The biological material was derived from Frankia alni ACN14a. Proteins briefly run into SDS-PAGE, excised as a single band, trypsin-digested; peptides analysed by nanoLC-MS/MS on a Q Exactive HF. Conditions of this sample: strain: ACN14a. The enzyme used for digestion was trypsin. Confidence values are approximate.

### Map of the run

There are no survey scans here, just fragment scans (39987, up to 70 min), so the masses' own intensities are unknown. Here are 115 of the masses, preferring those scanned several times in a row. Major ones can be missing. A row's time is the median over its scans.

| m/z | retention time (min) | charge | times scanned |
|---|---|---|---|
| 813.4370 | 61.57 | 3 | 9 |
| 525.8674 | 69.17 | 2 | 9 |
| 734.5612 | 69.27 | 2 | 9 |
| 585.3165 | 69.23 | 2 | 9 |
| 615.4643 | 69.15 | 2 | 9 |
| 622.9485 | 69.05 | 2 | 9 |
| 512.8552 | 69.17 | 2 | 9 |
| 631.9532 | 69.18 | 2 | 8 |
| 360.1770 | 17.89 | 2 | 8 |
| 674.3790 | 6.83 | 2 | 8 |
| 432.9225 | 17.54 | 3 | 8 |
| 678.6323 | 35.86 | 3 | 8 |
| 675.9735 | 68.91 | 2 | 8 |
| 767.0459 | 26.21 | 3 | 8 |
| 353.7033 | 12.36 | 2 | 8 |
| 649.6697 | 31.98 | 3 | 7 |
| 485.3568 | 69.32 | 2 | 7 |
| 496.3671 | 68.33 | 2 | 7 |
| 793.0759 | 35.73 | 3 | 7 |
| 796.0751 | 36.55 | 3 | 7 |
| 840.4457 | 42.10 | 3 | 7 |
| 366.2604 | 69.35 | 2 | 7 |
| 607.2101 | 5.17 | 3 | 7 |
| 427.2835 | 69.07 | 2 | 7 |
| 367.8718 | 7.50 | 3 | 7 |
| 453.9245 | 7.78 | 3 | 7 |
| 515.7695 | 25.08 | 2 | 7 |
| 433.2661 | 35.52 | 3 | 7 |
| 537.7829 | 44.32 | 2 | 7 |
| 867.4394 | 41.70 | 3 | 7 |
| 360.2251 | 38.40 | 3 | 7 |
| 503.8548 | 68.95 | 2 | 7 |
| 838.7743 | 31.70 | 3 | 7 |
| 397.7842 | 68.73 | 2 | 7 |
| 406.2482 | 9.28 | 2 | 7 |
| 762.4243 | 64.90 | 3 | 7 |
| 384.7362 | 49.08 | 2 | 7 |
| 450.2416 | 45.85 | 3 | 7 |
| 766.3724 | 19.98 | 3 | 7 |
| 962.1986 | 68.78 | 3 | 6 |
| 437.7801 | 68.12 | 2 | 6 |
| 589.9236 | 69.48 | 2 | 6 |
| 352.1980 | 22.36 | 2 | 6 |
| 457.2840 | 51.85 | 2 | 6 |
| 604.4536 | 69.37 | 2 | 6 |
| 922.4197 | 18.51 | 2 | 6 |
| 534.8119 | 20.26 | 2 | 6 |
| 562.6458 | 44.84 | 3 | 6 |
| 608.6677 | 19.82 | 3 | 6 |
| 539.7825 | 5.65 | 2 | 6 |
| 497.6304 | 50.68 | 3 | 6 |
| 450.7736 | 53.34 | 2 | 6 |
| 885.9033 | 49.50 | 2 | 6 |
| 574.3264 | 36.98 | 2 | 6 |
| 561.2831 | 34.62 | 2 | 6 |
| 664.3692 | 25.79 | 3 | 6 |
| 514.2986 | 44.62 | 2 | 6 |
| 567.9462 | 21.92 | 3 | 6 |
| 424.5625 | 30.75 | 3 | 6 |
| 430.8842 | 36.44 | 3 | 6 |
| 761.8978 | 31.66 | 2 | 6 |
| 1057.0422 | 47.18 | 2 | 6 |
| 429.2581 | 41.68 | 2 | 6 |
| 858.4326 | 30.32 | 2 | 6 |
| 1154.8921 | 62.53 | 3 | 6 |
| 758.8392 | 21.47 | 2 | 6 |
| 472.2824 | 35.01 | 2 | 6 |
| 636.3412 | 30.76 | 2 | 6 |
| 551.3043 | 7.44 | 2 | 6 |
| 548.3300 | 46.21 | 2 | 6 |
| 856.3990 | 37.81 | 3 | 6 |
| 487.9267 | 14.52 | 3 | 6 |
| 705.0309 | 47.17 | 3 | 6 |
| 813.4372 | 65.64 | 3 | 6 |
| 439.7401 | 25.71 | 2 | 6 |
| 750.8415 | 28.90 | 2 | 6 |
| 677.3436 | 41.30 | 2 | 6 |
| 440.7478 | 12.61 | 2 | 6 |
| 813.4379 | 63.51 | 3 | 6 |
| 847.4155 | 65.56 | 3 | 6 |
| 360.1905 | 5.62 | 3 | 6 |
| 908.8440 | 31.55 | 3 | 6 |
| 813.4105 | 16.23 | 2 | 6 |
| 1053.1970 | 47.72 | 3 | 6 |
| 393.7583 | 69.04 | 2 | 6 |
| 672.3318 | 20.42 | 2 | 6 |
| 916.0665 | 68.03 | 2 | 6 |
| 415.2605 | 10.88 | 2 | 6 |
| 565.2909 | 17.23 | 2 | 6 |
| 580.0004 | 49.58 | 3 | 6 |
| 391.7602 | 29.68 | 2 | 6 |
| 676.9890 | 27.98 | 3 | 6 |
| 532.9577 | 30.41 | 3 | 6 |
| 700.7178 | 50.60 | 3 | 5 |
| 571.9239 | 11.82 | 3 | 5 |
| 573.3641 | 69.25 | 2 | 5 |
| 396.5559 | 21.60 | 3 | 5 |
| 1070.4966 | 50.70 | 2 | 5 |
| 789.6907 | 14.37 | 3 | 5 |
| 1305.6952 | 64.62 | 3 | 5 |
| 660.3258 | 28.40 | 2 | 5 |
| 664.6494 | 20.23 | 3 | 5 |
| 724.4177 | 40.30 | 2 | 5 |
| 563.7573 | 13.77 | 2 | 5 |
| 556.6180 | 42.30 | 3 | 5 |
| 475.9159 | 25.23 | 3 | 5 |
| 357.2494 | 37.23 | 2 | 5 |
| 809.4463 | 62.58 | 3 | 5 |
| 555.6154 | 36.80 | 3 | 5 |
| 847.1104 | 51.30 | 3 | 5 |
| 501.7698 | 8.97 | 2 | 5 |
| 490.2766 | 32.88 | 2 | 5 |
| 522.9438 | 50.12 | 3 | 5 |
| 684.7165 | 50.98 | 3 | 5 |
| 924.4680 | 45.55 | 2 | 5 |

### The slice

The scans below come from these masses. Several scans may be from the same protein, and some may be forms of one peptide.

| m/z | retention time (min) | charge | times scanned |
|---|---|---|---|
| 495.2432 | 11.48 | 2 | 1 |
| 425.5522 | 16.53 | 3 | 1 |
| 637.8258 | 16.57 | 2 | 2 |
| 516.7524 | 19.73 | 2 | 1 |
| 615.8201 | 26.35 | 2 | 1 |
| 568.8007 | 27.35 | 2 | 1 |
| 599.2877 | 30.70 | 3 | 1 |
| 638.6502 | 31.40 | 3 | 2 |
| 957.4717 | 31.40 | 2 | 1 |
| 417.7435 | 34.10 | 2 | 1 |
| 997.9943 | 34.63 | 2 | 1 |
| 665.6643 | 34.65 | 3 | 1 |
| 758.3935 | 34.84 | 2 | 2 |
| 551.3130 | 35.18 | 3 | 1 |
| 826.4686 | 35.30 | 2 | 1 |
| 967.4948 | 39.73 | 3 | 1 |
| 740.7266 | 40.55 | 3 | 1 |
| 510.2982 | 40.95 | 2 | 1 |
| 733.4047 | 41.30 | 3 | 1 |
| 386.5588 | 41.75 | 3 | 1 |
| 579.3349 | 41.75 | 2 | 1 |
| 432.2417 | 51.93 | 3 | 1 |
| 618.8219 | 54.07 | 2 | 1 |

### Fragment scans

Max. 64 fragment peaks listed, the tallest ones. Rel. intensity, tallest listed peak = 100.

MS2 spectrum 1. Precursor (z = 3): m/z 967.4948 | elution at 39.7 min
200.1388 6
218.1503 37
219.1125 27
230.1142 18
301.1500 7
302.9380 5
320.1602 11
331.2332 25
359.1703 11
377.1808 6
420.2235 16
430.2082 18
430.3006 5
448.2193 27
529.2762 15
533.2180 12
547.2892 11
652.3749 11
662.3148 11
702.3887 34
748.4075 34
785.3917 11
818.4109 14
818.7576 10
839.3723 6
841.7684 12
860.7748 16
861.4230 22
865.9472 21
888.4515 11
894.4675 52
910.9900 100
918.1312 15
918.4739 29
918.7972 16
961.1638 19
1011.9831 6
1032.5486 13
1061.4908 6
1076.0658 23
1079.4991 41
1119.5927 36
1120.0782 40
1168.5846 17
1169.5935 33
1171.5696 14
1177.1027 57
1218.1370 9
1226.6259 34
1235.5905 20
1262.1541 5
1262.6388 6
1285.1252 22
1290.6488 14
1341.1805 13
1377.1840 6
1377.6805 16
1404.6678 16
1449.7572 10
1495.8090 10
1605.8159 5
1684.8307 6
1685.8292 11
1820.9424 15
Top hit: FATGAVDSSKDPIDVARPPQC[+57.0215]EQVLAK with an M+1 precursor
Estimated probability: 99%
Source protein: Penicillin-binding transpeptidase (Partial match) (FRAAL1281, Q0RR79)
Peak annotations: 910.9900 y16++ | 1177.1027 y21++ | 1079.4991 b11+ | 218.1503 y2+ | 1119.5927 y20++ | 1226.6259 y22++ | 748.4075 y13++ | 1169.5935 y10+ | 918.4739 y26+++ isotope | 219.1125 b2+ | 448.2193 b5+ | 331.2332 y3+ | 1076.0658 y19++ | 1285.1252 b24++ | 865.9472 b17++ | 1235.5905 b23++ | 961.1638 parent-H2O+++ | 230.1142 internal-ATG | 430.2082 b5-H2O+ | 1168.5846 y21-NH3++ | 420.2235 a5+ | 1377.6805 b26++ isotope | 1404.6678 b14+ | 860.7748 y24+++ | 918.1312 y26+++ | 529.2762 b6-H2O+ | 1290.6488 y24++ | 1171.5696 b22++ | 1341.1805 y25++ | 1032.5486 y18++ | 662.3148 b7+ | 652.3749 internal-PIDVAR | 547.2892 b6+ | 359.1703 b4-H2O+ | 320.1602 b3+ | 1495.8090 y13+ | 301.1500 internal-ATGA | 200.1388 y2-H2O+ | 1377.1840 b26++ | 1061.4908 b11-H2O+ | 377.1808 b4+ | 430.3006 y4+ | 1262.1541 y23++

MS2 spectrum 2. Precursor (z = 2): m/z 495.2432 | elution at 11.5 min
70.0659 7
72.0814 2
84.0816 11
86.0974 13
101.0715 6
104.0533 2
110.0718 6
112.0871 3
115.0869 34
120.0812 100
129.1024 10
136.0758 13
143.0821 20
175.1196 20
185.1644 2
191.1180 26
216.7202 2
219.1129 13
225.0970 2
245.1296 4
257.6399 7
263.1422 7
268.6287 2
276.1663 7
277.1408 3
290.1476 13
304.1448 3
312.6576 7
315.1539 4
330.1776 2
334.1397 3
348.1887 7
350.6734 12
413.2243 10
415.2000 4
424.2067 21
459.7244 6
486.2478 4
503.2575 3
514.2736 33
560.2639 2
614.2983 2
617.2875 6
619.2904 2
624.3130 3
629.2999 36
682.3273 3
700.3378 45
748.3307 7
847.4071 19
Top hit: AAFADTHTR
Estimated probability: 99%
Source protein: Enoyl-CoA hydratase/isomerase family protein (FRAAL4771, Q0RGH5)
Peak annotations: 120.0812 immonium F | 700.3378 y6+ | 629.2999 y5+ | 115.0869 a2+ | 514.2736 y4+ | 191.1180 internal-AF-CO | 424.2067 y7++ | 143.0821 b2+ | 175.1196 y1+ | 847.4071 y7+ | 219.1129 internal-AF | 290.1476 b3+ | 350.6734 y6++ | 413.2243 y3+ | 276.1663 y2+ | 257.6399 y4++ | 110.0718 immonium H | 459.7244 y8++ | 315.1539 y5++ | 415.2000 y7-H2O++ | 682.3273 y6-H2O+ | 112.0871 immonium R-NH3 | 334.1397 internal-FAD

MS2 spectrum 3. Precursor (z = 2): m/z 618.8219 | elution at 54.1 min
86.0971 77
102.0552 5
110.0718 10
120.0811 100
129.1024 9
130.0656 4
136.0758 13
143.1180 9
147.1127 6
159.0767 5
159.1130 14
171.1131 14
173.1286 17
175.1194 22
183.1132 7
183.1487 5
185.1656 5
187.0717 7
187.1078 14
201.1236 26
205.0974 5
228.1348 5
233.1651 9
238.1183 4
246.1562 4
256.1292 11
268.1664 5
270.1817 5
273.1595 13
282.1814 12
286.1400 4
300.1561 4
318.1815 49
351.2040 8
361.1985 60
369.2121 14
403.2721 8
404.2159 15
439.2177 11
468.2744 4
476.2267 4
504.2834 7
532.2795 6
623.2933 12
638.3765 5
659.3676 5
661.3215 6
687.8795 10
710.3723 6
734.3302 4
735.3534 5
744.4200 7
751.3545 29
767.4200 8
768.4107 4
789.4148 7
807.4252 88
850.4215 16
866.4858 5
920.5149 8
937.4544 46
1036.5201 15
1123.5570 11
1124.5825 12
Top hit: LSVSVQFDWR
Estimated probability: 99%
Source protein: Argininosuccinate lyase (argH, Q0RFB3)
Peak annotations: 120.0811 immonium F | 86.0971 immonium L/I | 361.1985 y2+ | 937.4544 y7+ | 751.3545 y5+ | 201.1236 b2+ | 175.1194 y1+ | 173.1286 a2+ | 850.4215 y6+ | 1036.5201 y8+ | 159.1130 internal-SV-CO | 187.1078 internal-SV | 369.2121 b4-H2O+ | 282.1814 b3-H2O+ | 623.2933 y4+ | 1123.5570 y9+ | 183.1132 b2-H2O+ | 228.1348 internal-VQ | 476.2267 y3+ | 734.3302 y5-NH3+
Likely also present: LGFLPGTLYEK [z=2] - 147.1127 y1+ | 171.1131 b2+ | 318.1815 b3+ | 439.2177 y3+ | 710.3723 y6+ | 807.4252 y7+ | 920.5149 y8+

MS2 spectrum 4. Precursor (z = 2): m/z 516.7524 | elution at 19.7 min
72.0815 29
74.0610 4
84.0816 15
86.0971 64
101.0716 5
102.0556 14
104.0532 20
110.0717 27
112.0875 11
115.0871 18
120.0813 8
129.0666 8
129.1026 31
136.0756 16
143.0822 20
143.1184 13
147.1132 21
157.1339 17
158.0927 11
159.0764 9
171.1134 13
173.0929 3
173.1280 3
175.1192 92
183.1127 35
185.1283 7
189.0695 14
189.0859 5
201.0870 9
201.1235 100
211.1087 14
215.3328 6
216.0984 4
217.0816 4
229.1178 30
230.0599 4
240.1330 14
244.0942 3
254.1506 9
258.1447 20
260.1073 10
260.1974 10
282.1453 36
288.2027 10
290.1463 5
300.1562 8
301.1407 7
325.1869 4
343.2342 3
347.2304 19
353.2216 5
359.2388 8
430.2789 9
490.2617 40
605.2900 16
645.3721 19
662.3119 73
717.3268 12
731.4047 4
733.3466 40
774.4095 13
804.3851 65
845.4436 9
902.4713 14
Top hit: EVAAGDSLDR
Estimated probability: 99%
Source protein: Penicillin-binding transpeptidase (Partial match) (FRAAL1281, Q0RR79)
Peak annotations: 201.1235 a2+ | 175.1192 y1+ | 662.3119 y6+ | 804.3851 y8+ | 86.0971 immonium L/I | 490.2617 y4+ | 733.3466 y7+ | 282.1453 b3-H2O+ | 229.1178 b2+ | 72.0815 immonium V | 143.0822 internal-AA | 115.0871 internal-AA-CO | 605.2900 y5+ | 102.0556 a1+ | 211.1087 b2-H2O+ | 171.1134 internal-VA | 143.1184 internal-VA-CO | 158.0927 y1-NH3+ | 112.0875 immonium R-NH3 | 300.1562 b3+ | 129.0666 internal-AG | 290.1463 y2+ | 101.0716 internal-AG-CO | 244.0942 internal-AGD

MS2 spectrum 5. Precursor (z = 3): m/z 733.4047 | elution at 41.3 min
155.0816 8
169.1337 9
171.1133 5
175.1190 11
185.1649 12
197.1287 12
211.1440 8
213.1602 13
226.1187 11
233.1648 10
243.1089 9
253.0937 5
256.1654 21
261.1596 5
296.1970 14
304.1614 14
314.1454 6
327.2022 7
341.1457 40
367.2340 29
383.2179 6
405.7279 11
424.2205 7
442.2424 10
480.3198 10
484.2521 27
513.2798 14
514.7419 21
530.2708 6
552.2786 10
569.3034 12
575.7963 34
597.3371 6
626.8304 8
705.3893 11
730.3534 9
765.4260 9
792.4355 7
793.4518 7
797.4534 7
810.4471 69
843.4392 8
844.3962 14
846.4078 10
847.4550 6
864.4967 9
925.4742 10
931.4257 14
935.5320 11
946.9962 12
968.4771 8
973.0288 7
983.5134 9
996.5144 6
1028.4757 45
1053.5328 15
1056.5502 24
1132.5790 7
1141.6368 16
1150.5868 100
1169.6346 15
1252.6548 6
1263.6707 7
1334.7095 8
Top hit: AALANQPVVALPGADPTVAHGTK
Estimated probability: 99%
Source protein: Penicillin-binding transpeptidase (Partial match) (FRAAL1281, Q0RR79)
Peak annotations: 1150.5868 y12+ | 810.4471 y8+ | 341.1457 internal-PGAD | 575.7963 y12++ | 367.2340 internal-PVVA | 256.1654 b3+ | 1053.5328 y11+ | 296.1970 internal-PVV | 513.2798 y5+ | 569.3034 b6+ | 197.1287 internal-PV | 226.1187 internal-QP | 405.7279 y8++ | 935.5320 b10+ | 442.2424 y4+ | 925.4742 y9+ | 480.3198 internal-PVVAL | 552.2786 b6-NH3+ | 765.4260 b8+ | 169.1337 internal-PV-CO | 864.4967 b9+ | 243.1089 internal-NQ | 1334.7095 y14+ | 155.0816 internal-PG | 211.1440 internal-LP | 792.4355 y8-H2O+ | 327.2022 b4+ | 1132.5790 y12-H2O+ | 424.2205 b5-NH3+ | 1263.6707 y13+ | 314.1454 internal-ANQ | 996.5144 y10+ | 171.1133 internal-VA
Likely also present: FRPAEELVGGLPSGGAEGGSGPR [z=3] - 175.1190 y1+ | 530.2708 y6+ | 730.3534 b6+ | 843.4392 b7+ | 844.3962 y10+ | 931.4257 y11+ | 1028.4757 y12+ | 1056.5502 b10+ | 1169.6346 b11+

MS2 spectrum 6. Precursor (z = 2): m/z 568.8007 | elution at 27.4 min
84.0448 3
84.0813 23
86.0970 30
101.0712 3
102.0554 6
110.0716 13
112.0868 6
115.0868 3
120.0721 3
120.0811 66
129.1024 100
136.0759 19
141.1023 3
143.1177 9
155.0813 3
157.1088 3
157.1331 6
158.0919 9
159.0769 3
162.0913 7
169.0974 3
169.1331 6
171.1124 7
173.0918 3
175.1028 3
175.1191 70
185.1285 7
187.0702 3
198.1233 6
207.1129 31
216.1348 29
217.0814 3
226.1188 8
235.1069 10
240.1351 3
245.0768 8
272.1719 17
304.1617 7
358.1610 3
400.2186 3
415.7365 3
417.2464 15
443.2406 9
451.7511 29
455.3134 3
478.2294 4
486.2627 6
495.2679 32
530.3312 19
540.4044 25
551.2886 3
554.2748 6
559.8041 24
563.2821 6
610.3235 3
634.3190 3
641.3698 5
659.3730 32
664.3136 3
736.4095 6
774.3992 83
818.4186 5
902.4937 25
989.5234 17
Top hit: FSKDEILER
Estimated probability: 99%
Source protein: Penicillin-binding transpeptidase (Partial match) (FRAAL1281, Q0RR79)
Peak annotations: 774.3992 y6+ | 175.1191 y1+ | 120.0811 immonium F | 495.2679 y8++ | 659.3730 y5+ | 207.1129 a2+ | 86.0970 immonium L/I | 451.7511 y7++ | 216.1348 internal-SK | 902.4937 y7+ | 84.0813 immonium K-NH3 | 530.3312 y4+ | 989.5234 y8+ | 417.2464 y3+ | 235.1069 b2+ | 443.2406 y7-NH3++ | 158.0919 y1-NH3+ | 245.0768 internal-DE | 304.1617 y2+ | 102.0554 immonium E | 486.2627 y8-H2O++ | 198.1233 internal-SK-H2O | 112.0868 immonium R-NH3 | 478.2294 b4+ | 400.2186 y3-NH3+ | 84.0448 immonium E-H2O | 157.1088 y1-H2O+ | 358.1610 internal-DEI | 217.0814 internal-DE-CO

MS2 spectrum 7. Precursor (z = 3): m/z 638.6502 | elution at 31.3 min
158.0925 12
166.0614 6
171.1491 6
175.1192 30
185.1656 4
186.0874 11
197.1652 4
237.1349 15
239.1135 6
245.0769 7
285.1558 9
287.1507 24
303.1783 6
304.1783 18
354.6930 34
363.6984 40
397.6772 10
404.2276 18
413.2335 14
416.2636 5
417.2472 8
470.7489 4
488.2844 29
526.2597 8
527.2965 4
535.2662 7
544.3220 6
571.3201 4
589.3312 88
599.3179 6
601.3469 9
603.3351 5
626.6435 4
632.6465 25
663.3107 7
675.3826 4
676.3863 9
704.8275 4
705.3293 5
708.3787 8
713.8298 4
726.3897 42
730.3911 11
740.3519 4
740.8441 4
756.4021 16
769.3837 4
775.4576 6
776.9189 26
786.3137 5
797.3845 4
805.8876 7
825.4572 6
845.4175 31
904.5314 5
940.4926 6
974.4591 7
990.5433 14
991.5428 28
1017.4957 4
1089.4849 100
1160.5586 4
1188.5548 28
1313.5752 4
Top hit: FRPTVEDEDVHTALER
Estimated probability: 99%
Source protein: Argininosuccinate lyase (argH, Q0RFB3)
Peak annotations: 1089.4849 b9+ | 589.3312 y5+ | 726.3897 y6+ | 363.6984 y6++ | 354.6930 y6-H2O++ | 845.4175 b7+ | 175.1192 y1+ | 488.2844 y4+ | 1188.5548 b10+ | 632.6465 parent-H2O+++ | 287.1507 b2-NH3+ | 304.1783 b2+ | 404.2276 y7-H2O++ | 237.1349 internal-VH | 413.2335 y7++ | 158.0925 y1-NH3+ | 730.3911 b6+ | 601.3469 b5+ | 417.2472 y3+ | 708.3787 y6-H2O+ | 526.2597 y9-H2O++ | 805.8876 b14++ | 535.2662 y9++ | 663.3107 b11++ | 974.4591 b8+ | 245.0769 internal-ED | 825.4572 y7+ | 940.4926 y8+ | 239.1135 internal-HT | 705.3293 b12-NH3++ | 571.3201 y5-H2O+ | 797.3845 b14-NH3++ | 1160.5586 a10+ | 740.3519 b13-H2O++ | 713.8298 b12++ | 470.7489 y8++ | 704.8275 b12-H2O++ | 740.8441 b13-NH3++

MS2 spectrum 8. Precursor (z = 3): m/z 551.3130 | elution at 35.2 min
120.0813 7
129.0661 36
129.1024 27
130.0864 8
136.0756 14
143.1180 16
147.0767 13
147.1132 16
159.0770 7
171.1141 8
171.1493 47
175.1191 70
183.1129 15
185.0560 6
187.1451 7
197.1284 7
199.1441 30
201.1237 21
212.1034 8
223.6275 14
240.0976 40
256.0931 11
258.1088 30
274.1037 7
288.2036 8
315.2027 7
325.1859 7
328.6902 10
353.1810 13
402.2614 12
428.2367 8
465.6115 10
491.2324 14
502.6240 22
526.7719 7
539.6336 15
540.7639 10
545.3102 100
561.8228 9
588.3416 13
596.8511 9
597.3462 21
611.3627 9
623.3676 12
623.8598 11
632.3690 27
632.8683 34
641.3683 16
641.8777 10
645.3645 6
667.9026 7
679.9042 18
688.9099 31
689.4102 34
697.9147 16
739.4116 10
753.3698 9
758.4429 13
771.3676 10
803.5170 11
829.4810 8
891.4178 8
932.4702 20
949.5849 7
Top hit: EQLAALRPVLDRDR
Estimated probability: 90%
Source protein: Argininosuccinate lyase (argH, Q0RFB3)
Peak annotations: 545.3102 parent-H2O+++ | 175.1191 y1+ | 240.0976 b2-H2O+ | 689.4102 y12-H2O++ isotope | 632.8683 y11-H2O++ isotope | 688.9099 y12-H2O++ | 258.1088 b2+ | 632.3690 y11-H2O++ | 597.3462 y10-NH3++ | 641.3683 y11++ | 697.9147 y12++ | 223.6275 y3++ | 353.1810 b3-H2O+ | 739.4116 b13++ | 465.6115 y12+++ | 596.8511 y10-H2O++ | 561.8228 y9-NH3++ | 428.2367 y3-H2O+ | 197.1284 internal-PV

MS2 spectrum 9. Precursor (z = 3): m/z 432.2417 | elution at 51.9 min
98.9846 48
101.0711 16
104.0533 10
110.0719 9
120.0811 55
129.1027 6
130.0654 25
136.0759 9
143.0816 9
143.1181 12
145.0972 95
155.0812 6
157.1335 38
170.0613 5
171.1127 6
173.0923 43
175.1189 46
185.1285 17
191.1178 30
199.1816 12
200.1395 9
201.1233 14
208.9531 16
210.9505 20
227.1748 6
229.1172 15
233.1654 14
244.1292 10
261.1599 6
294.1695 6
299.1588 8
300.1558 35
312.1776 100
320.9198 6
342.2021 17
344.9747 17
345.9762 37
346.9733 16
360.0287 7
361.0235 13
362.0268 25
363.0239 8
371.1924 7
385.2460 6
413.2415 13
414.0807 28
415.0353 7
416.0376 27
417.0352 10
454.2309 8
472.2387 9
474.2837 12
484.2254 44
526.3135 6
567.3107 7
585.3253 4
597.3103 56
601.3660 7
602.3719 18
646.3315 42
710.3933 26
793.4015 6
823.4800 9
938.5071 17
Top hit: TAALDLLLGDHR
Estimated probability: 99%
Source protein: Acyl-CoA dehydrogenase, short-chain specific (FRAAL3489, Q0RK27)
Peak annotations: 312.1776 y2+ | 145.0972 a2+ | 597.3103 y5+ | 175.1189 y1+ | 484.2254 y4+ | 173.0923 b2+ | 300.1558 internal-ALD | 710.3933 y6+ | 938.5071 y8+ | 342.2021 internal-LDL | 413.2415 internal-ALDL | 244.1292 b3+ | 110.0719 immonium H | 472.2387 b5+ | 823.4800 y7+ | 299.1588 y5++ | 454.2309 b5-H2O+ | 371.1924 internal-AALD | 567.3107 b6-H2O+ | 294.1695 y2-H2O+ | 155.0812 b2-H2O+ | 585.3253 b6+

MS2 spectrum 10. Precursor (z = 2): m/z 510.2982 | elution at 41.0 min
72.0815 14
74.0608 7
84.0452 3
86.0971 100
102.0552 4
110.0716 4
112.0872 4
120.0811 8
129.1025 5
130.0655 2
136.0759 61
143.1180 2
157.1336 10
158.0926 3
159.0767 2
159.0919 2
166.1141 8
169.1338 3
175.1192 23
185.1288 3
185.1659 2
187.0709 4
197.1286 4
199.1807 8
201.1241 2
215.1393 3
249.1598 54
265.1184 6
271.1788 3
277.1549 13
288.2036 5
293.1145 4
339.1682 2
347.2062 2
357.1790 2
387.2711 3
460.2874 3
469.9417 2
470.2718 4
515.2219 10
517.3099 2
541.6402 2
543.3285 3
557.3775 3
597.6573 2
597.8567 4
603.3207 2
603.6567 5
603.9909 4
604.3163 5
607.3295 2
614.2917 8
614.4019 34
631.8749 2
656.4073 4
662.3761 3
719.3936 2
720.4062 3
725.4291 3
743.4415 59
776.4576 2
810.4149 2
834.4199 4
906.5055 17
Top hit: IYEGGLVIR
Estimated probability: 99%
Source protein: Penicillin-binding transpeptidase (Partial match) (FRAAL1281, Q0RR79)
Peak annotations: 86.0971 immonium L/I | 136.0759 immonium Y | 743.4415 y7+ | 249.1598 a2+ | 614.4019 y6+ | 175.1192 y1+ | 906.5055 y8+ | 72.0815 immonium V | 277.1549 b2+ | 265.1184 internal-YE-CO | 288.2036 y2+ | 293.1145 internal-YE | 112.0872 immonium R-NH3 | 187.0709 internal-EG | 102.0552 immonium E | 557.3775 y5+ | 387.2711 y3+ | 725.4291 y7-H2O+ | 84.0452 immonium E-H2O | 271.1788 y2-NH3+ | 158.0926 y1-NH3+ | 357.1790 internal-EGGL | 159.0767 internal-EG-CO
Likely also present: ARGDDVPVLM[+15.9949]LTAR [z=3] - 347.2062 y3+ | 460.2874 y4+ | 515.2219 b5+ | 614.2917 b6+ | 720.4062 y6+ | 810.4149 b8+

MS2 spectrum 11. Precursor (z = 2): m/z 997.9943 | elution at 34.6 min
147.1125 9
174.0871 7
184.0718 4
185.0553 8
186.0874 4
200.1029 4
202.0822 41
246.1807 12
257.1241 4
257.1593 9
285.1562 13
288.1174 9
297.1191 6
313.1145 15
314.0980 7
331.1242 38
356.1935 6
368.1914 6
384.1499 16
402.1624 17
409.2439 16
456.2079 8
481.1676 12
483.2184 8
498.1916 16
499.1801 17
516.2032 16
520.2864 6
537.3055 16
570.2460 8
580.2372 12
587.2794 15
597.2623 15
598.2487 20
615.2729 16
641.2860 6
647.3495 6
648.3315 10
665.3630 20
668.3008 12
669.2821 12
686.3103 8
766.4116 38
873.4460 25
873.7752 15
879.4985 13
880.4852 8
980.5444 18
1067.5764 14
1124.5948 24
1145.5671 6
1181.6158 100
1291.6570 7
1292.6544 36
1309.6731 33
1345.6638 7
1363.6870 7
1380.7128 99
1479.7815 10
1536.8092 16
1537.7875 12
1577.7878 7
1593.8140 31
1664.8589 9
Top hit: NSEAGGVAQGGSTLTQQYVK
Estimated probability: 99%
Source protein: Penicillin-binding transpeptidase (Partial match) (FRAAL1281, Q0RR79)
Peak annotations: 1181.6158 y11+ | 1380.7128 y13+ | 202.0822 b2+ | 331.1242 b3+ | 766.4116 y6+ | 1292.6544 y12-NH3+ | 1309.6731 y12+ | 1593.8140 y16+ | 1124.5948 y10+ | 665.3630 y5+ | 598.2487 b7-NH3+ | 980.5444 y8+ | 402.1624 b4+ | 499.1801 b6-NH3+ | 409.2439 y3+ | 384.1499 b4-H2O+ | 1536.8092 y15+ | 516.2032 b6+ | 615.2729 b7+ | 537.3055 y4+ | 498.1916 b6-H2O+ | 313.1145 b3-H2O+ | 587.2794 a7+ | 597.2623 b7-H2O+ | 1067.5764 y9+ | 879.4985 y7+ | 285.1562 internal-AGGV | 669.2821 b8-NH3+ | 246.1807 y2+ | 668.3008 b8-H2O+ | 1479.7815 y14+ | 648.3315 y5-NH3+ | 1664.8589 y17+ | 288.1174 internal-SEA | 147.1125 y1+ | 686.3103 b8+ | 185.0553 b2-NH3+ | 1363.6870 y13-NH3+ | 174.0871 a2+ | 314.0980 b3-NH3+ | 1291.6570 y12-H2O+ | 356.1935 internal-GVAQ | 200.1029 internal-AQ | 184.0718 b2-H2O+ | 186.0874 internal-QG | 257.1241 internal-QQ

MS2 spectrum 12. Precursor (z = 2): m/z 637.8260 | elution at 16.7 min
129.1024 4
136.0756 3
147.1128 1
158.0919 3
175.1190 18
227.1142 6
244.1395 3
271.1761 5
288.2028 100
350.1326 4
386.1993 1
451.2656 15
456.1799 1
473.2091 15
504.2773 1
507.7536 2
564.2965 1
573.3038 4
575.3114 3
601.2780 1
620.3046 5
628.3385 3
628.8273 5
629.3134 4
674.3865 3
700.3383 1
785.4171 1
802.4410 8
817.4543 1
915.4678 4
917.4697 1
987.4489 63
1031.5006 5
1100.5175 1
Top hit: SRNDQVATDLR
Estimated probability: 99%
Source protein: Argininosuccinate lyase (argH, Q0RFB3)
Peak annotations: 288.2028 y2+ | 987.4489 b9+ | 175.1190 y1+ | 473.2091 b4+ | 802.4410 y7+ | 227.1142 b2-NH3+ | 271.1761 y2-NH3+ | 628.8273 parent-H2O++ | 1031.5006 y9+ | 629.3134 parent-NH3++ | 674.3865 y6+ | 575.3114 y5+ | 158.0919 y1-NH3+ | 244.1395 b2+ | 1100.5175 b10+ | 917.4697 y8+ | 700.3383 b6+ | 785.4171 y7-NH3+ | 456.1799 b4-NH3+ | 504.2773 y4+ | 386.1993 y3-NH3+

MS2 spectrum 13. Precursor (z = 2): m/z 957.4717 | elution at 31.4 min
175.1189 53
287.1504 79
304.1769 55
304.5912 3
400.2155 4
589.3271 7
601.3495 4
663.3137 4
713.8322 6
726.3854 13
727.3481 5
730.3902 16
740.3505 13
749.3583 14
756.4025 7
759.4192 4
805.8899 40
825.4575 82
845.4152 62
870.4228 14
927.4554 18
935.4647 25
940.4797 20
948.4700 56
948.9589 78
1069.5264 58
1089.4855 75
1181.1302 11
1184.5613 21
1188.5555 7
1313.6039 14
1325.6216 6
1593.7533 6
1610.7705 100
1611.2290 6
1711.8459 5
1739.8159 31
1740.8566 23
Same neutral mass as scan 7, at another charge and at about the same time. Recurring here: that scan's b11++, b12++, b14++, y1+, y5+, y6+, y7+ and y8+.
Top hit: FRPTVEDEDVHTALER
Estimated probability: 99%
Source protein: Argininosuccinate lyase (argH, Q0RFB3)
Peak annotations: 1610.7705 b14+ | 825.4575 y7+ | 287.1504 b2-NH3+ | 948.9589 parent-NH3++ | 1089.4855 b9+ | 845.4152 b7+ | 1069.5264 y9+ | 948.4700 parent-H2O++ | 304.1769 b2+ | 175.1189 y1+ | 805.8899 b14++ | 1739.8159 b15+ | 1184.5613 y10+ | 940.4797 y8+ | 730.3902 b6+ | 749.3583 b13++ | 1313.6039 y11+ | 870.4228 b15++ | 726.3854 y6+ | 740.3505 b13-H2O++ | 1188.5555 b10+ | 589.3271 y5+ | 713.8322 b12++ | 1325.6216 b11+ | 1593.7533 b14-NH3+ | 601.3495 b5+ | 663.3137 b11++ | 400.2155 y3-NH3+

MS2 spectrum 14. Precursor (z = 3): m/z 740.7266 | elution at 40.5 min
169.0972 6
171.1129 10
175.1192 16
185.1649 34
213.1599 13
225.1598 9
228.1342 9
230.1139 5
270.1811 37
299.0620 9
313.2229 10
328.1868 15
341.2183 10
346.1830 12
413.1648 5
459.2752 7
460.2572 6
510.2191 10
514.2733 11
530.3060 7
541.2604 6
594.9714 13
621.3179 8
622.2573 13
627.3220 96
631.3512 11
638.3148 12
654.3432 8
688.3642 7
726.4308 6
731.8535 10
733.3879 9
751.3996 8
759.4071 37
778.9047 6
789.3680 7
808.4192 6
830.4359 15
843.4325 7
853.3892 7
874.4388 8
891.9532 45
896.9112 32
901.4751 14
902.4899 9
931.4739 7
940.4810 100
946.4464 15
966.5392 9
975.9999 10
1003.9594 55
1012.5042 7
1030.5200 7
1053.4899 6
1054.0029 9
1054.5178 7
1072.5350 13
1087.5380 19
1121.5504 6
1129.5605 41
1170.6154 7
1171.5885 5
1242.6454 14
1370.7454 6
Top hit: LGVAPPEADKIGPTDGATAIGGGR
Estimated probability: 99%
Source protein: Penicillin-binding transpeptidase (Partial match) (FRAAL1281, Q0RR79)
Peak annotations: 940.4810 y20++ | 891.9532 y19++ | 1129.5605 y13+ | 270.1811 b3+ | 759.4071 y9+ | 175.1192 y1+ | 1242.6454 y14+ | 1072.5350 y12+ | 346.1830 y4+ | 638.3148 internal-PPEADK | 631.3512 y7+ | 313.2229 a4+ | 171.1129 b2+ | 510.2191 internal-PPEAD | 975.9999 y21++ | 341.2183 b4+ | 228.1342 internal-GVA | 654.3432 internal-PEADKI | 874.4388 y10+ | 530.3060 y6+ | 843.4325 y18++ | 931.4739 y20-H2O++ | 169.0972 internal-AP | 1370.7454 y15+ | 541.2604 internal-PEADK | 778.9047 y17++ | 230.1139 internal-GAT | 413.1648 internal-PEAD

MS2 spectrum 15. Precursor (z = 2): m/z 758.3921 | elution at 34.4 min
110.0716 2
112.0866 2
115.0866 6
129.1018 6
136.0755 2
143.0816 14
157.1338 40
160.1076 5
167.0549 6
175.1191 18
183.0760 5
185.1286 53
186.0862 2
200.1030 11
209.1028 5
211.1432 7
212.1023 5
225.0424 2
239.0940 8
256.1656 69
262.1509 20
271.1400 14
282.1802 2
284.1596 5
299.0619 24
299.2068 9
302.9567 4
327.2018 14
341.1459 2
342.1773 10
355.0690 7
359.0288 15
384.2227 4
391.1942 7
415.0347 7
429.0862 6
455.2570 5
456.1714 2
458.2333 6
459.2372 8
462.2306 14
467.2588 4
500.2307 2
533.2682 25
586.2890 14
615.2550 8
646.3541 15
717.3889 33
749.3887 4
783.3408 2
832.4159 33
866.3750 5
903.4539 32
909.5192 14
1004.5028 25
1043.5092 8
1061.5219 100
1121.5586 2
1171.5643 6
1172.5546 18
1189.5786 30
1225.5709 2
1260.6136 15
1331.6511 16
Top hit: AIAAQGTADALAAESR
Estimated probability: 99%
Source protein: Enoyl-CoA hydratase/isomerase family protein (FRAAL4771, Q0RGH5)
Peak annotations: 1061.5219 y11+ | 256.1656 b3+ | 185.1286 b2+ | 157.1338 a2+ | 717.3889 y7+ | 832.4159 y8+ | 903.4539 y9+ | 1189.5786 y12+ | 533.2682 y5+ | 1004.5028 y10+ | 262.1509 y2+ | 175.1191 y1+ | 1172.5546 y12-NH3+ | 1331.6511 y14+ | 1260.6136 y13+ | 646.3541 y6+ | 327.2018 b4+ | 271.1400 internal-AAQ | 143.0816 internal-AA | 586.2890 y12-H2O++ | 462.2306 y4+ | 200.1030 internal-AQ | 299.2068 a4+ | 1043.5092 y11-H2O+ | 391.1942 y3+ | 1171.5643 y12-H2O+ | 115.0866 internal-AA-CO | 455.2570 b5+ | 384.2227 internal-IAAQ | 749.3887 parent-H2O++ | 186.0862 internal-QG | 112.0866 immonium R-NH3

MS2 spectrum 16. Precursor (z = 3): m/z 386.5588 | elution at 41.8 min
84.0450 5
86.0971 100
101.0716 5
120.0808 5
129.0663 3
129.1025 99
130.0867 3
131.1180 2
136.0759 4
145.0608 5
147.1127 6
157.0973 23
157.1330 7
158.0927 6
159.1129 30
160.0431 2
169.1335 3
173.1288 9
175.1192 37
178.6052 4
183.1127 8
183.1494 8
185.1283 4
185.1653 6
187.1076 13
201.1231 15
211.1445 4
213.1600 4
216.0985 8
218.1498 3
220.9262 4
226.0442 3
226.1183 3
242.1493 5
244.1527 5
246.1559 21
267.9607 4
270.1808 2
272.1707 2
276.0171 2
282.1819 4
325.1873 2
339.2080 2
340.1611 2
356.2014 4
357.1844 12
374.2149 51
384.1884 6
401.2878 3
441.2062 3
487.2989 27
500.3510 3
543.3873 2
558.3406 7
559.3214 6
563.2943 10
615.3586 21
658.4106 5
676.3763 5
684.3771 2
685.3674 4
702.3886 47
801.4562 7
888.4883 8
Top hit: GVLSVSGALQAR
Estimated probability: 99%
Source protein: Argininosuccinate lyase (argH, Q0RFB3)
Peak annotations: 86.0971 immonium L/I | 129.1025 a2+ | 374.2149 y3+ | 702.3886 y7+ | 175.1192 y1+ | 159.1129 internal-SV-CO | 487.2989 y4+ | 157.0973 b2+ | 615.3586 y6+ | 246.1559 y2+ | 201.1231 internal-LS | 187.1076 internal-SV | 357.1844 y3-NH3+ | 173.1288 internal-LS-CO | 888.4883 y9+ | 183.1127 internal-LS-H2O | 216.0985 internal-SGA | 558.3406 y5+ | 157.1330 internal-AL-CO | 801.4562 y8+ | 185.1653 internal-VL-CO | 158.0927 y1-NH3+ | 101.0716 immonium Q | 244.1527 y4++ | 145.0608 internal-SG | 242.1493 internal-LQ | 84.0450 immonium Q-NH3 | 185.1283 internal-AL | 213.1600 internal-VL | 685.3674 y7-NH3+ | 356.2014 y3-H2O+ | 129.0663 internal-GA | 270.1808 b3+ | 684.3771 y7-H2O+

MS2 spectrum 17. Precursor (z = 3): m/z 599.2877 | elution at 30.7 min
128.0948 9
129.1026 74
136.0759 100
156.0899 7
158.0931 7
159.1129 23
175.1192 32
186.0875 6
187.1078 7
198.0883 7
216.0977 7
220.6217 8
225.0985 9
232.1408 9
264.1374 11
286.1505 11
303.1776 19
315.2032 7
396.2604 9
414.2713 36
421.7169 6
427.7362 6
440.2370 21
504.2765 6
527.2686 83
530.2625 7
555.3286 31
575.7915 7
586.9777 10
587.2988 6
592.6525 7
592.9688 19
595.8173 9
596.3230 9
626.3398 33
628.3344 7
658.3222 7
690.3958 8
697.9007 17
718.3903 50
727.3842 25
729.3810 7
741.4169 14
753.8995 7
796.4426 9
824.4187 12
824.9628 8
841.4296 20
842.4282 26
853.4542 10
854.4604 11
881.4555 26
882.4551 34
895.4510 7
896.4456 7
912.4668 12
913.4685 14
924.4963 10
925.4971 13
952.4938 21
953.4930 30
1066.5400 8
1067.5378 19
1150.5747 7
Top hit: none found

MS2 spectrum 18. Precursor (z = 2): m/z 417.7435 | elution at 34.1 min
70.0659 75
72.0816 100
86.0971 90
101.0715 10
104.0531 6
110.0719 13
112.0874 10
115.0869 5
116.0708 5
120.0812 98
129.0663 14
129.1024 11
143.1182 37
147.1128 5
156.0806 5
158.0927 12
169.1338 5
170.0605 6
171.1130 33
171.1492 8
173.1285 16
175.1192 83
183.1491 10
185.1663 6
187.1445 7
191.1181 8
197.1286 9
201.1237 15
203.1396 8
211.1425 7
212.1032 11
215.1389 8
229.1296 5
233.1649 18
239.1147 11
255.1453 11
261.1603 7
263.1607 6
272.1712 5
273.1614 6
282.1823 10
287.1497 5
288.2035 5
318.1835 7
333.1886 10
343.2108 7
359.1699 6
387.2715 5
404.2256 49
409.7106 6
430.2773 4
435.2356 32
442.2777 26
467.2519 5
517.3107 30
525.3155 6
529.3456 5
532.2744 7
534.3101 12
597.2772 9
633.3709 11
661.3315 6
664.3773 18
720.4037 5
Top hit: VAFLASAR
Estimated probability: 99%
Source protein: Enoyl-CoA hydratase/isomerase family protein (FRAAL4771, Q0RGH5)
Peak annotations: 72.0816 immonium V | 120.0812 immonium F | 86.0971 immonium L/I | 175.1192 y1+ | 404.2256 y4+ | 143.1182 a2+ | 171.1130 b2+ | 517.3107 y5+ | 233.1649 internal-FL-CO | 664.3773 y6+ | 158.0927 y1-NH3+ | 333.1886 y3+ | 112.0874 immonium R-NH3 | 261.1603 internal-FL | 318.1835 b3+ | 229.1296 y2-NH3+

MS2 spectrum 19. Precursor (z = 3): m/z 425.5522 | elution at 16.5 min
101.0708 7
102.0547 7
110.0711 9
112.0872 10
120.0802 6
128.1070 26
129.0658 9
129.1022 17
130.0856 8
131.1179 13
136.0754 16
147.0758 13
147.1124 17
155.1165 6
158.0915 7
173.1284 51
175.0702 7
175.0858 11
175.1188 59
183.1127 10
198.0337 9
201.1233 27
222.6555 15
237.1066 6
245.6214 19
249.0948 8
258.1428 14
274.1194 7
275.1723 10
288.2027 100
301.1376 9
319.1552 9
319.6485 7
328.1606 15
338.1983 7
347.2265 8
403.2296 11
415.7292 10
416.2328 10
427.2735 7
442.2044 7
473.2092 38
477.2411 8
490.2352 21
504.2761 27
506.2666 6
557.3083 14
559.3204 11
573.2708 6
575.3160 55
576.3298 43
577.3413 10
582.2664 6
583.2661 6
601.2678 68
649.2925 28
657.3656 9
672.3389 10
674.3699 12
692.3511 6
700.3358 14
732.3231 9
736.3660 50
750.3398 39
Same neutral mass as scan 12, at another charge and at about the same time. Shared peaks include scan 12's b4+, b6+, y1+, y2+, y4+ and y5+.
Top hit: SRNDQVATDLR
Estimated probability: 99%
Source protein: Argininosuccinate lyase (argH, Q0RFB3)
Peak annotations: 288.2027 y2+ | 601.2678 b5+ | 175.1188 y1+ | 575.3160 y5+ | 473.2092 b4+ | 504.2761 y4+ | 700.3358 b6+ | 557.3083 y5-H2O+ | 403.2296 y3+ | 672.3389 a6+ | 112.0872 immonium R-NH3 | 301.1376 b5++ | 101.0708 immonium Q | 158.0915 y1-NH3+ | 237.1066 b4++ | 573.2708 a5+

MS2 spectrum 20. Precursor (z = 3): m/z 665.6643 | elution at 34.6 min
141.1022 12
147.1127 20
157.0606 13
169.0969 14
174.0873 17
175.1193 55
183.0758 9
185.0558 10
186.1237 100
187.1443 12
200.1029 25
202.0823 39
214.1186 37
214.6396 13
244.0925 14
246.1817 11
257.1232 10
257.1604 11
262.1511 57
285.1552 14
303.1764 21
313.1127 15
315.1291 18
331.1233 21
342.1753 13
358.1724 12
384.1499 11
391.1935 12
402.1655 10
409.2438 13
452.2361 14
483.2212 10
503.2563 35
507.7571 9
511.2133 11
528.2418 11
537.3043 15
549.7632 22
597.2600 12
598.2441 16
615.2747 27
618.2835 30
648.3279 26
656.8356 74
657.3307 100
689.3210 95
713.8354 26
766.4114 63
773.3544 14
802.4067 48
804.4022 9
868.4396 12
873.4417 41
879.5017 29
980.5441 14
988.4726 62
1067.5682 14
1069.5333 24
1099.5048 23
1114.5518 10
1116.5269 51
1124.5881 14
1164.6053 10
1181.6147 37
The same neutral mass as scan 11, at another charge and at about the same time. The peaks in common include scan 11's y3+, y4+, y6+, y7+, y8+, y9+, y10+ and y11+.
Top hit: NSEAGGVAQGGSTLTQQYVK
Estimated probability: 99%
Source protein: Penicillin-binding transpeptidase (Partial match) (FRAAL1281, Q0RR79)
Peak annotations: 766.4114 y6+ | 202.0823 b2+ | 214.1186 internal-GGV | 1181.6147 y11+ | 879.5017 y7+ | 615.2747 b7+ | 648.3279 y5-NH3+ | 331.1233 b3+ | 147.1127 y1+ | 315.1291 internal-EAGG | 174.0873 a2+ | 598.2441 b7-NH3+ | 313.1127 b3-H2O+ | 537.3043 y4+ | 285.1552 internal-AGGV | 980.5441 y8+ | 1124.5881 y10+ | 1067.5682 y9+ | 409.2438 y3+ | 358.1724 internal-TQQ | 597.2600 b7-H2O+ | 384.1499 b4-H2O+ | 246.1817 y2+ | 257.1232 internal-AQG | 1164.6053 y11-NH3+ | 402.1655 b4+ | 185.0558 b2-NH3+

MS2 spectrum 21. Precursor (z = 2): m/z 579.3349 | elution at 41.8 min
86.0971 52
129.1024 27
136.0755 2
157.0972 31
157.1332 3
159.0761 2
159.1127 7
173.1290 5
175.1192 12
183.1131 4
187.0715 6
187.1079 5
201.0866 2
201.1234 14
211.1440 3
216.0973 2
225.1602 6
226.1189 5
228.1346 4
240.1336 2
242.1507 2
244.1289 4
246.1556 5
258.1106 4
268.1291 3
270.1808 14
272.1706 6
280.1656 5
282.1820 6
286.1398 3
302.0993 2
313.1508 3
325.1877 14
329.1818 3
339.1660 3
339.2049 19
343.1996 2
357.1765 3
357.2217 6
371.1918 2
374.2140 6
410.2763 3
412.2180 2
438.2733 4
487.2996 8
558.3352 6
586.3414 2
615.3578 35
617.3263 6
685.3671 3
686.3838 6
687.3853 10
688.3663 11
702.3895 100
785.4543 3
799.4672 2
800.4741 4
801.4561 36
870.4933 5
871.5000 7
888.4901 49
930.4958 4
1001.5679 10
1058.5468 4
Same neutral mass as scan 16, in a different charge state and at about the same time. Shared peaks include scan 16's y2+, y3+, y4+, y5+, y6+, y7+, y8+ and y9+.
Top hit: GVLSVSGALQAR
Estimated probability: 99%
Source protein: Argininosuccinate lyase (argH, Q0RFB3)
Peak annotations: 702.3895 y7+ | 86.0971 immonium L/I | 888.4901 y9+ | 801.4561 y8+ | 615.3578 y6+ | 157.0972 b2+ | 129.1024 a2+ | 339.2049 b4-H2O+ | 270.1808 b3+ | 201.1234 internal-LS | 175.1192 y1+ | 1001.5679 y10+ | 487.2996 y4+ | 159.1127 internal-SV-CO | 374.2140 y3+ | 558.3352 y5+ | 173.1290 internal-LS-CO | 187.1079 internal-SV | 246.1556 y2+ | 226.1189 internal-VSG-H2O | 244.1289 internal-VSG | 183.1131 internal-LS-H2O | 438.2733 b5-H2O+ | 329.1818 internal-SGAL | 685.3671 y7-NH3+ | 216.0973 internal-SGA | 242.1507 internal-LQ
Likely also present: VGAELAAELER [z=2] - 228.1346 b3+ | 357.1765 b4+ | 617.3263 y5+ | 688.3663 y6+ | 1058.5468 y10+

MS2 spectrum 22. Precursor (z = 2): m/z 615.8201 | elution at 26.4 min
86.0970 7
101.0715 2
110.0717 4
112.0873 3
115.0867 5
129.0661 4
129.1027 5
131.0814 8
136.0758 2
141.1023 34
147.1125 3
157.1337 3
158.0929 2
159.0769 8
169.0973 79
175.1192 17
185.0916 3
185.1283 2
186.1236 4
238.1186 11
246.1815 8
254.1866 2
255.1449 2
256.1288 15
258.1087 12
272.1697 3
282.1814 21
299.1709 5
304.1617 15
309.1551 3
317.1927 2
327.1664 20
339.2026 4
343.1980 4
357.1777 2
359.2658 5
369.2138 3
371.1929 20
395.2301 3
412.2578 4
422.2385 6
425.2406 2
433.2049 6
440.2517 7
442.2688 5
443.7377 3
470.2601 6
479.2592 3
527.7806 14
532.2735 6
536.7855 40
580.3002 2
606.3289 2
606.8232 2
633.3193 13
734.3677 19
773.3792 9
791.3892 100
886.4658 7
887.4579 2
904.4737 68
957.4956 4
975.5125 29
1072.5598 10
Top hit: ASPALGTTVEER
Estimated probability: 99%
Source protein: Penicillin-binding transpeptidase (Partial match) (FRAAL1281, Q0RR79)
Peak annotations: 791.3892 y7+ | 169.0973 internal-PA | 904.4737 y8+ | 536.7855 y10++ | 141.1023 internal-PA-CO | 975.5125 y9+ | 282.1814 internal-PAL | 327.1664 b4+ | 734.3677 y6+ | 175.1192 y1+ | 304.1617 y2+ | 256.1288 b3+ | 527.7806 y10-H2O++ | 633.3193 y5+ | 238.1186 b3-H2O+ | 1072.5598 y10+ | 773.3792 y7-H2O+ | 131.0814 a2+ | 159.0769 b2+ | 86.0970 immonium L/I | 440.2517 b5+ | 886.4658 y8-H2O+ | 532.2735 y4+ | 433.2049 y3+ | 422.2385 b5-H2O+ | 299.1709 a4+ | 343.1980 internal-ALGT | 957.4956 y9-H2O+ | 339.2026 internal-PALG | 412.2578 a5+ | 185.0916 internal-SP | 443.7377 y8-H2O++ | 309.1551 b4-H2O+ | 369.2138 internal-SPAL | 479.2592 b6-H2O+ | 112.0873 immonium R-NH3 | 157.1337 internal-AL-CO | 158.0929 y1-NH3+ | 580.3002 y11++ | 185.1283 internal-AL

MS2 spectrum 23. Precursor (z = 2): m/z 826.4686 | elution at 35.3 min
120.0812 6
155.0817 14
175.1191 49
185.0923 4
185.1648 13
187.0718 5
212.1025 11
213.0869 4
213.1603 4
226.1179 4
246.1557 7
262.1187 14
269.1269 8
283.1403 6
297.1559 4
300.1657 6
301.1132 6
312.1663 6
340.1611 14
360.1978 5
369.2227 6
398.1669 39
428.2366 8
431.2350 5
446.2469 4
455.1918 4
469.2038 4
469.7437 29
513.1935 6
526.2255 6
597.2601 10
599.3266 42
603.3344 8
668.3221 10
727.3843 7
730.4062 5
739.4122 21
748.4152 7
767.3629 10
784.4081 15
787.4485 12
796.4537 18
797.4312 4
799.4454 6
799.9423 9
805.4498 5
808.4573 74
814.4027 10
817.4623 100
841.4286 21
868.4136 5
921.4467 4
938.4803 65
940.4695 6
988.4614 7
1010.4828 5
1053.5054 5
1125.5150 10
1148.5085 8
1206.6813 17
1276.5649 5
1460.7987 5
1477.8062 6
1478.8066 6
Top hit: EQLAALRPVLDRDR
Estimated probability: 30%
Competing matches: something unlisted (prob. 70%)
Source protein: Argininosuccinate lyase (argH, Q0RFB3), if the peptide is right
Peak annotations: 817.4623 parent-H2O++ | 175.1191 y1+ | 739.4122 b13++ | 1206.6813 b11+ | 428.2366 y3-H2O+ | 1478.8066 b13+ isotope | 1477.8062 b13+ | 730.4062 b13-H2O++ | 1460.7987 b13-NH3+ | 446.2469 y3+

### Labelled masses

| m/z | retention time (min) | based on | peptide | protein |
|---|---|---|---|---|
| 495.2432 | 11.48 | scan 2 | AAFADTHTR | Enoyl-CoA hydratase/isomerase family protein (Q0RGH5) |
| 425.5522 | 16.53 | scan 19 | SRNDQVATDLR | argH |
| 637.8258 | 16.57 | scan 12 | SRNDQVATDLR | argH |
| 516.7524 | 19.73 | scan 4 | EVAAGDSLDR | Penicillin-binding transpeptidase (Partial match) (Q0RR79) |
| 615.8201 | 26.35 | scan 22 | ASPALGTTVEER | Penicillin-binding transpeptidase (Partial match) (Q0RR79) |
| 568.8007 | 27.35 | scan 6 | FSKDEILER | Penicillin-binding transpeptidase (Partial match) (Q0RR79) |
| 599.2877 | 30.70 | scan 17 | not assigned | - |
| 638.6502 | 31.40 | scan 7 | FRPTVEDEDVHTALER | argH |
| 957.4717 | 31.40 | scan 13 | FRPTVEDEDVHTALER | argH |
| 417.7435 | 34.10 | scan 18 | VAFLASAR | Enoyl-CoA hydratase/isomerase family protein (Q0RGH5) |
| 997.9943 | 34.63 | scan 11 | NSEAGGVAQGGSTLTQQYVK | Penicillin-binding transpeptidase (Partial match) (Q0RR79) |
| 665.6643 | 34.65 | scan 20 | NSEAGGVAQGGSTLTQQYVK | Penicillin-binding transpeptidase (Partial match) (Q0RR79) |
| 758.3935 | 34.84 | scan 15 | AIAAQGTADALAAESR | Enoyl-CoA hydratase/isomerase family protein (Q0RGH5) |
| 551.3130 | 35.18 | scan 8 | EQLAALRPVLDRDR | argH |
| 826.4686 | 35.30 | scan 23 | EQLAALRPVLDRDR (only a guess) | argH, if the peptide is right |
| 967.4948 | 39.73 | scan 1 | FATGAVDSSKDPIDVARPPQC[+57.0215]EQVLAK with an M+1 precursor | Penicillin-binding transpeptidase (Partial match) (Q0RR79) |
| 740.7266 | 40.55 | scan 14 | LGVAPPEADKIGPTDGATAIGGGR | Penicillin-binding transpeptidase (Partial match) (Q0RR79) |
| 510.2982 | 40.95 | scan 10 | IYEGGLVIR | Penicillin-binding transpeptidase (Partial match) (Q0RR79) |
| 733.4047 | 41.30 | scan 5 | AALANQPVVALPGADPTVAHGTK | Penicillin-binding transpeptidase (Partial match) (Q0RR79) |
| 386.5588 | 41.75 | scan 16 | GVLSVSGALQAR | argH |
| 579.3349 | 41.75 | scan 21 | GVLSVSGALQAR | argH |
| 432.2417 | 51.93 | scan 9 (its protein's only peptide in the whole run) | TAALDLLLGDHR | Acyl-CoA dehydrogenase, short-chain specific (Q0RK27) (rests on one peptide) |
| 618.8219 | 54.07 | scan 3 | LSVSVQFDWR | argH |

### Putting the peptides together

- Scans 1, 4, 5, 6, 10, 11, 14, 20 and 22: 8 peptides of Penicillin-binding transpeptidase (Partial match) (FRAAL1281, Q0RR79). These scans cover residues 366-385, 399-408, 423-431, 548-559, 563-571, 731-754, 781-807 and 903-925 of its 1018 residues.
- Scans 2, 15 and 18: 3 peptides of Enoyl-CoA hydratase/isomerase family protein (FRAAL4771, Q0RGH5). These scans cover residues 135-143 and 215-238 of its 287 residues.
- Scans 3, 7, 8, 12, 13, 16, 19 and 21: 5 peptides of Argininosuccinate lyase (argH, Q0RFB3). These scans cover residues 59-68, 114-129, 147-157, 462-473 and 486-499 of its 504 residues. Scan 23 may belong here too.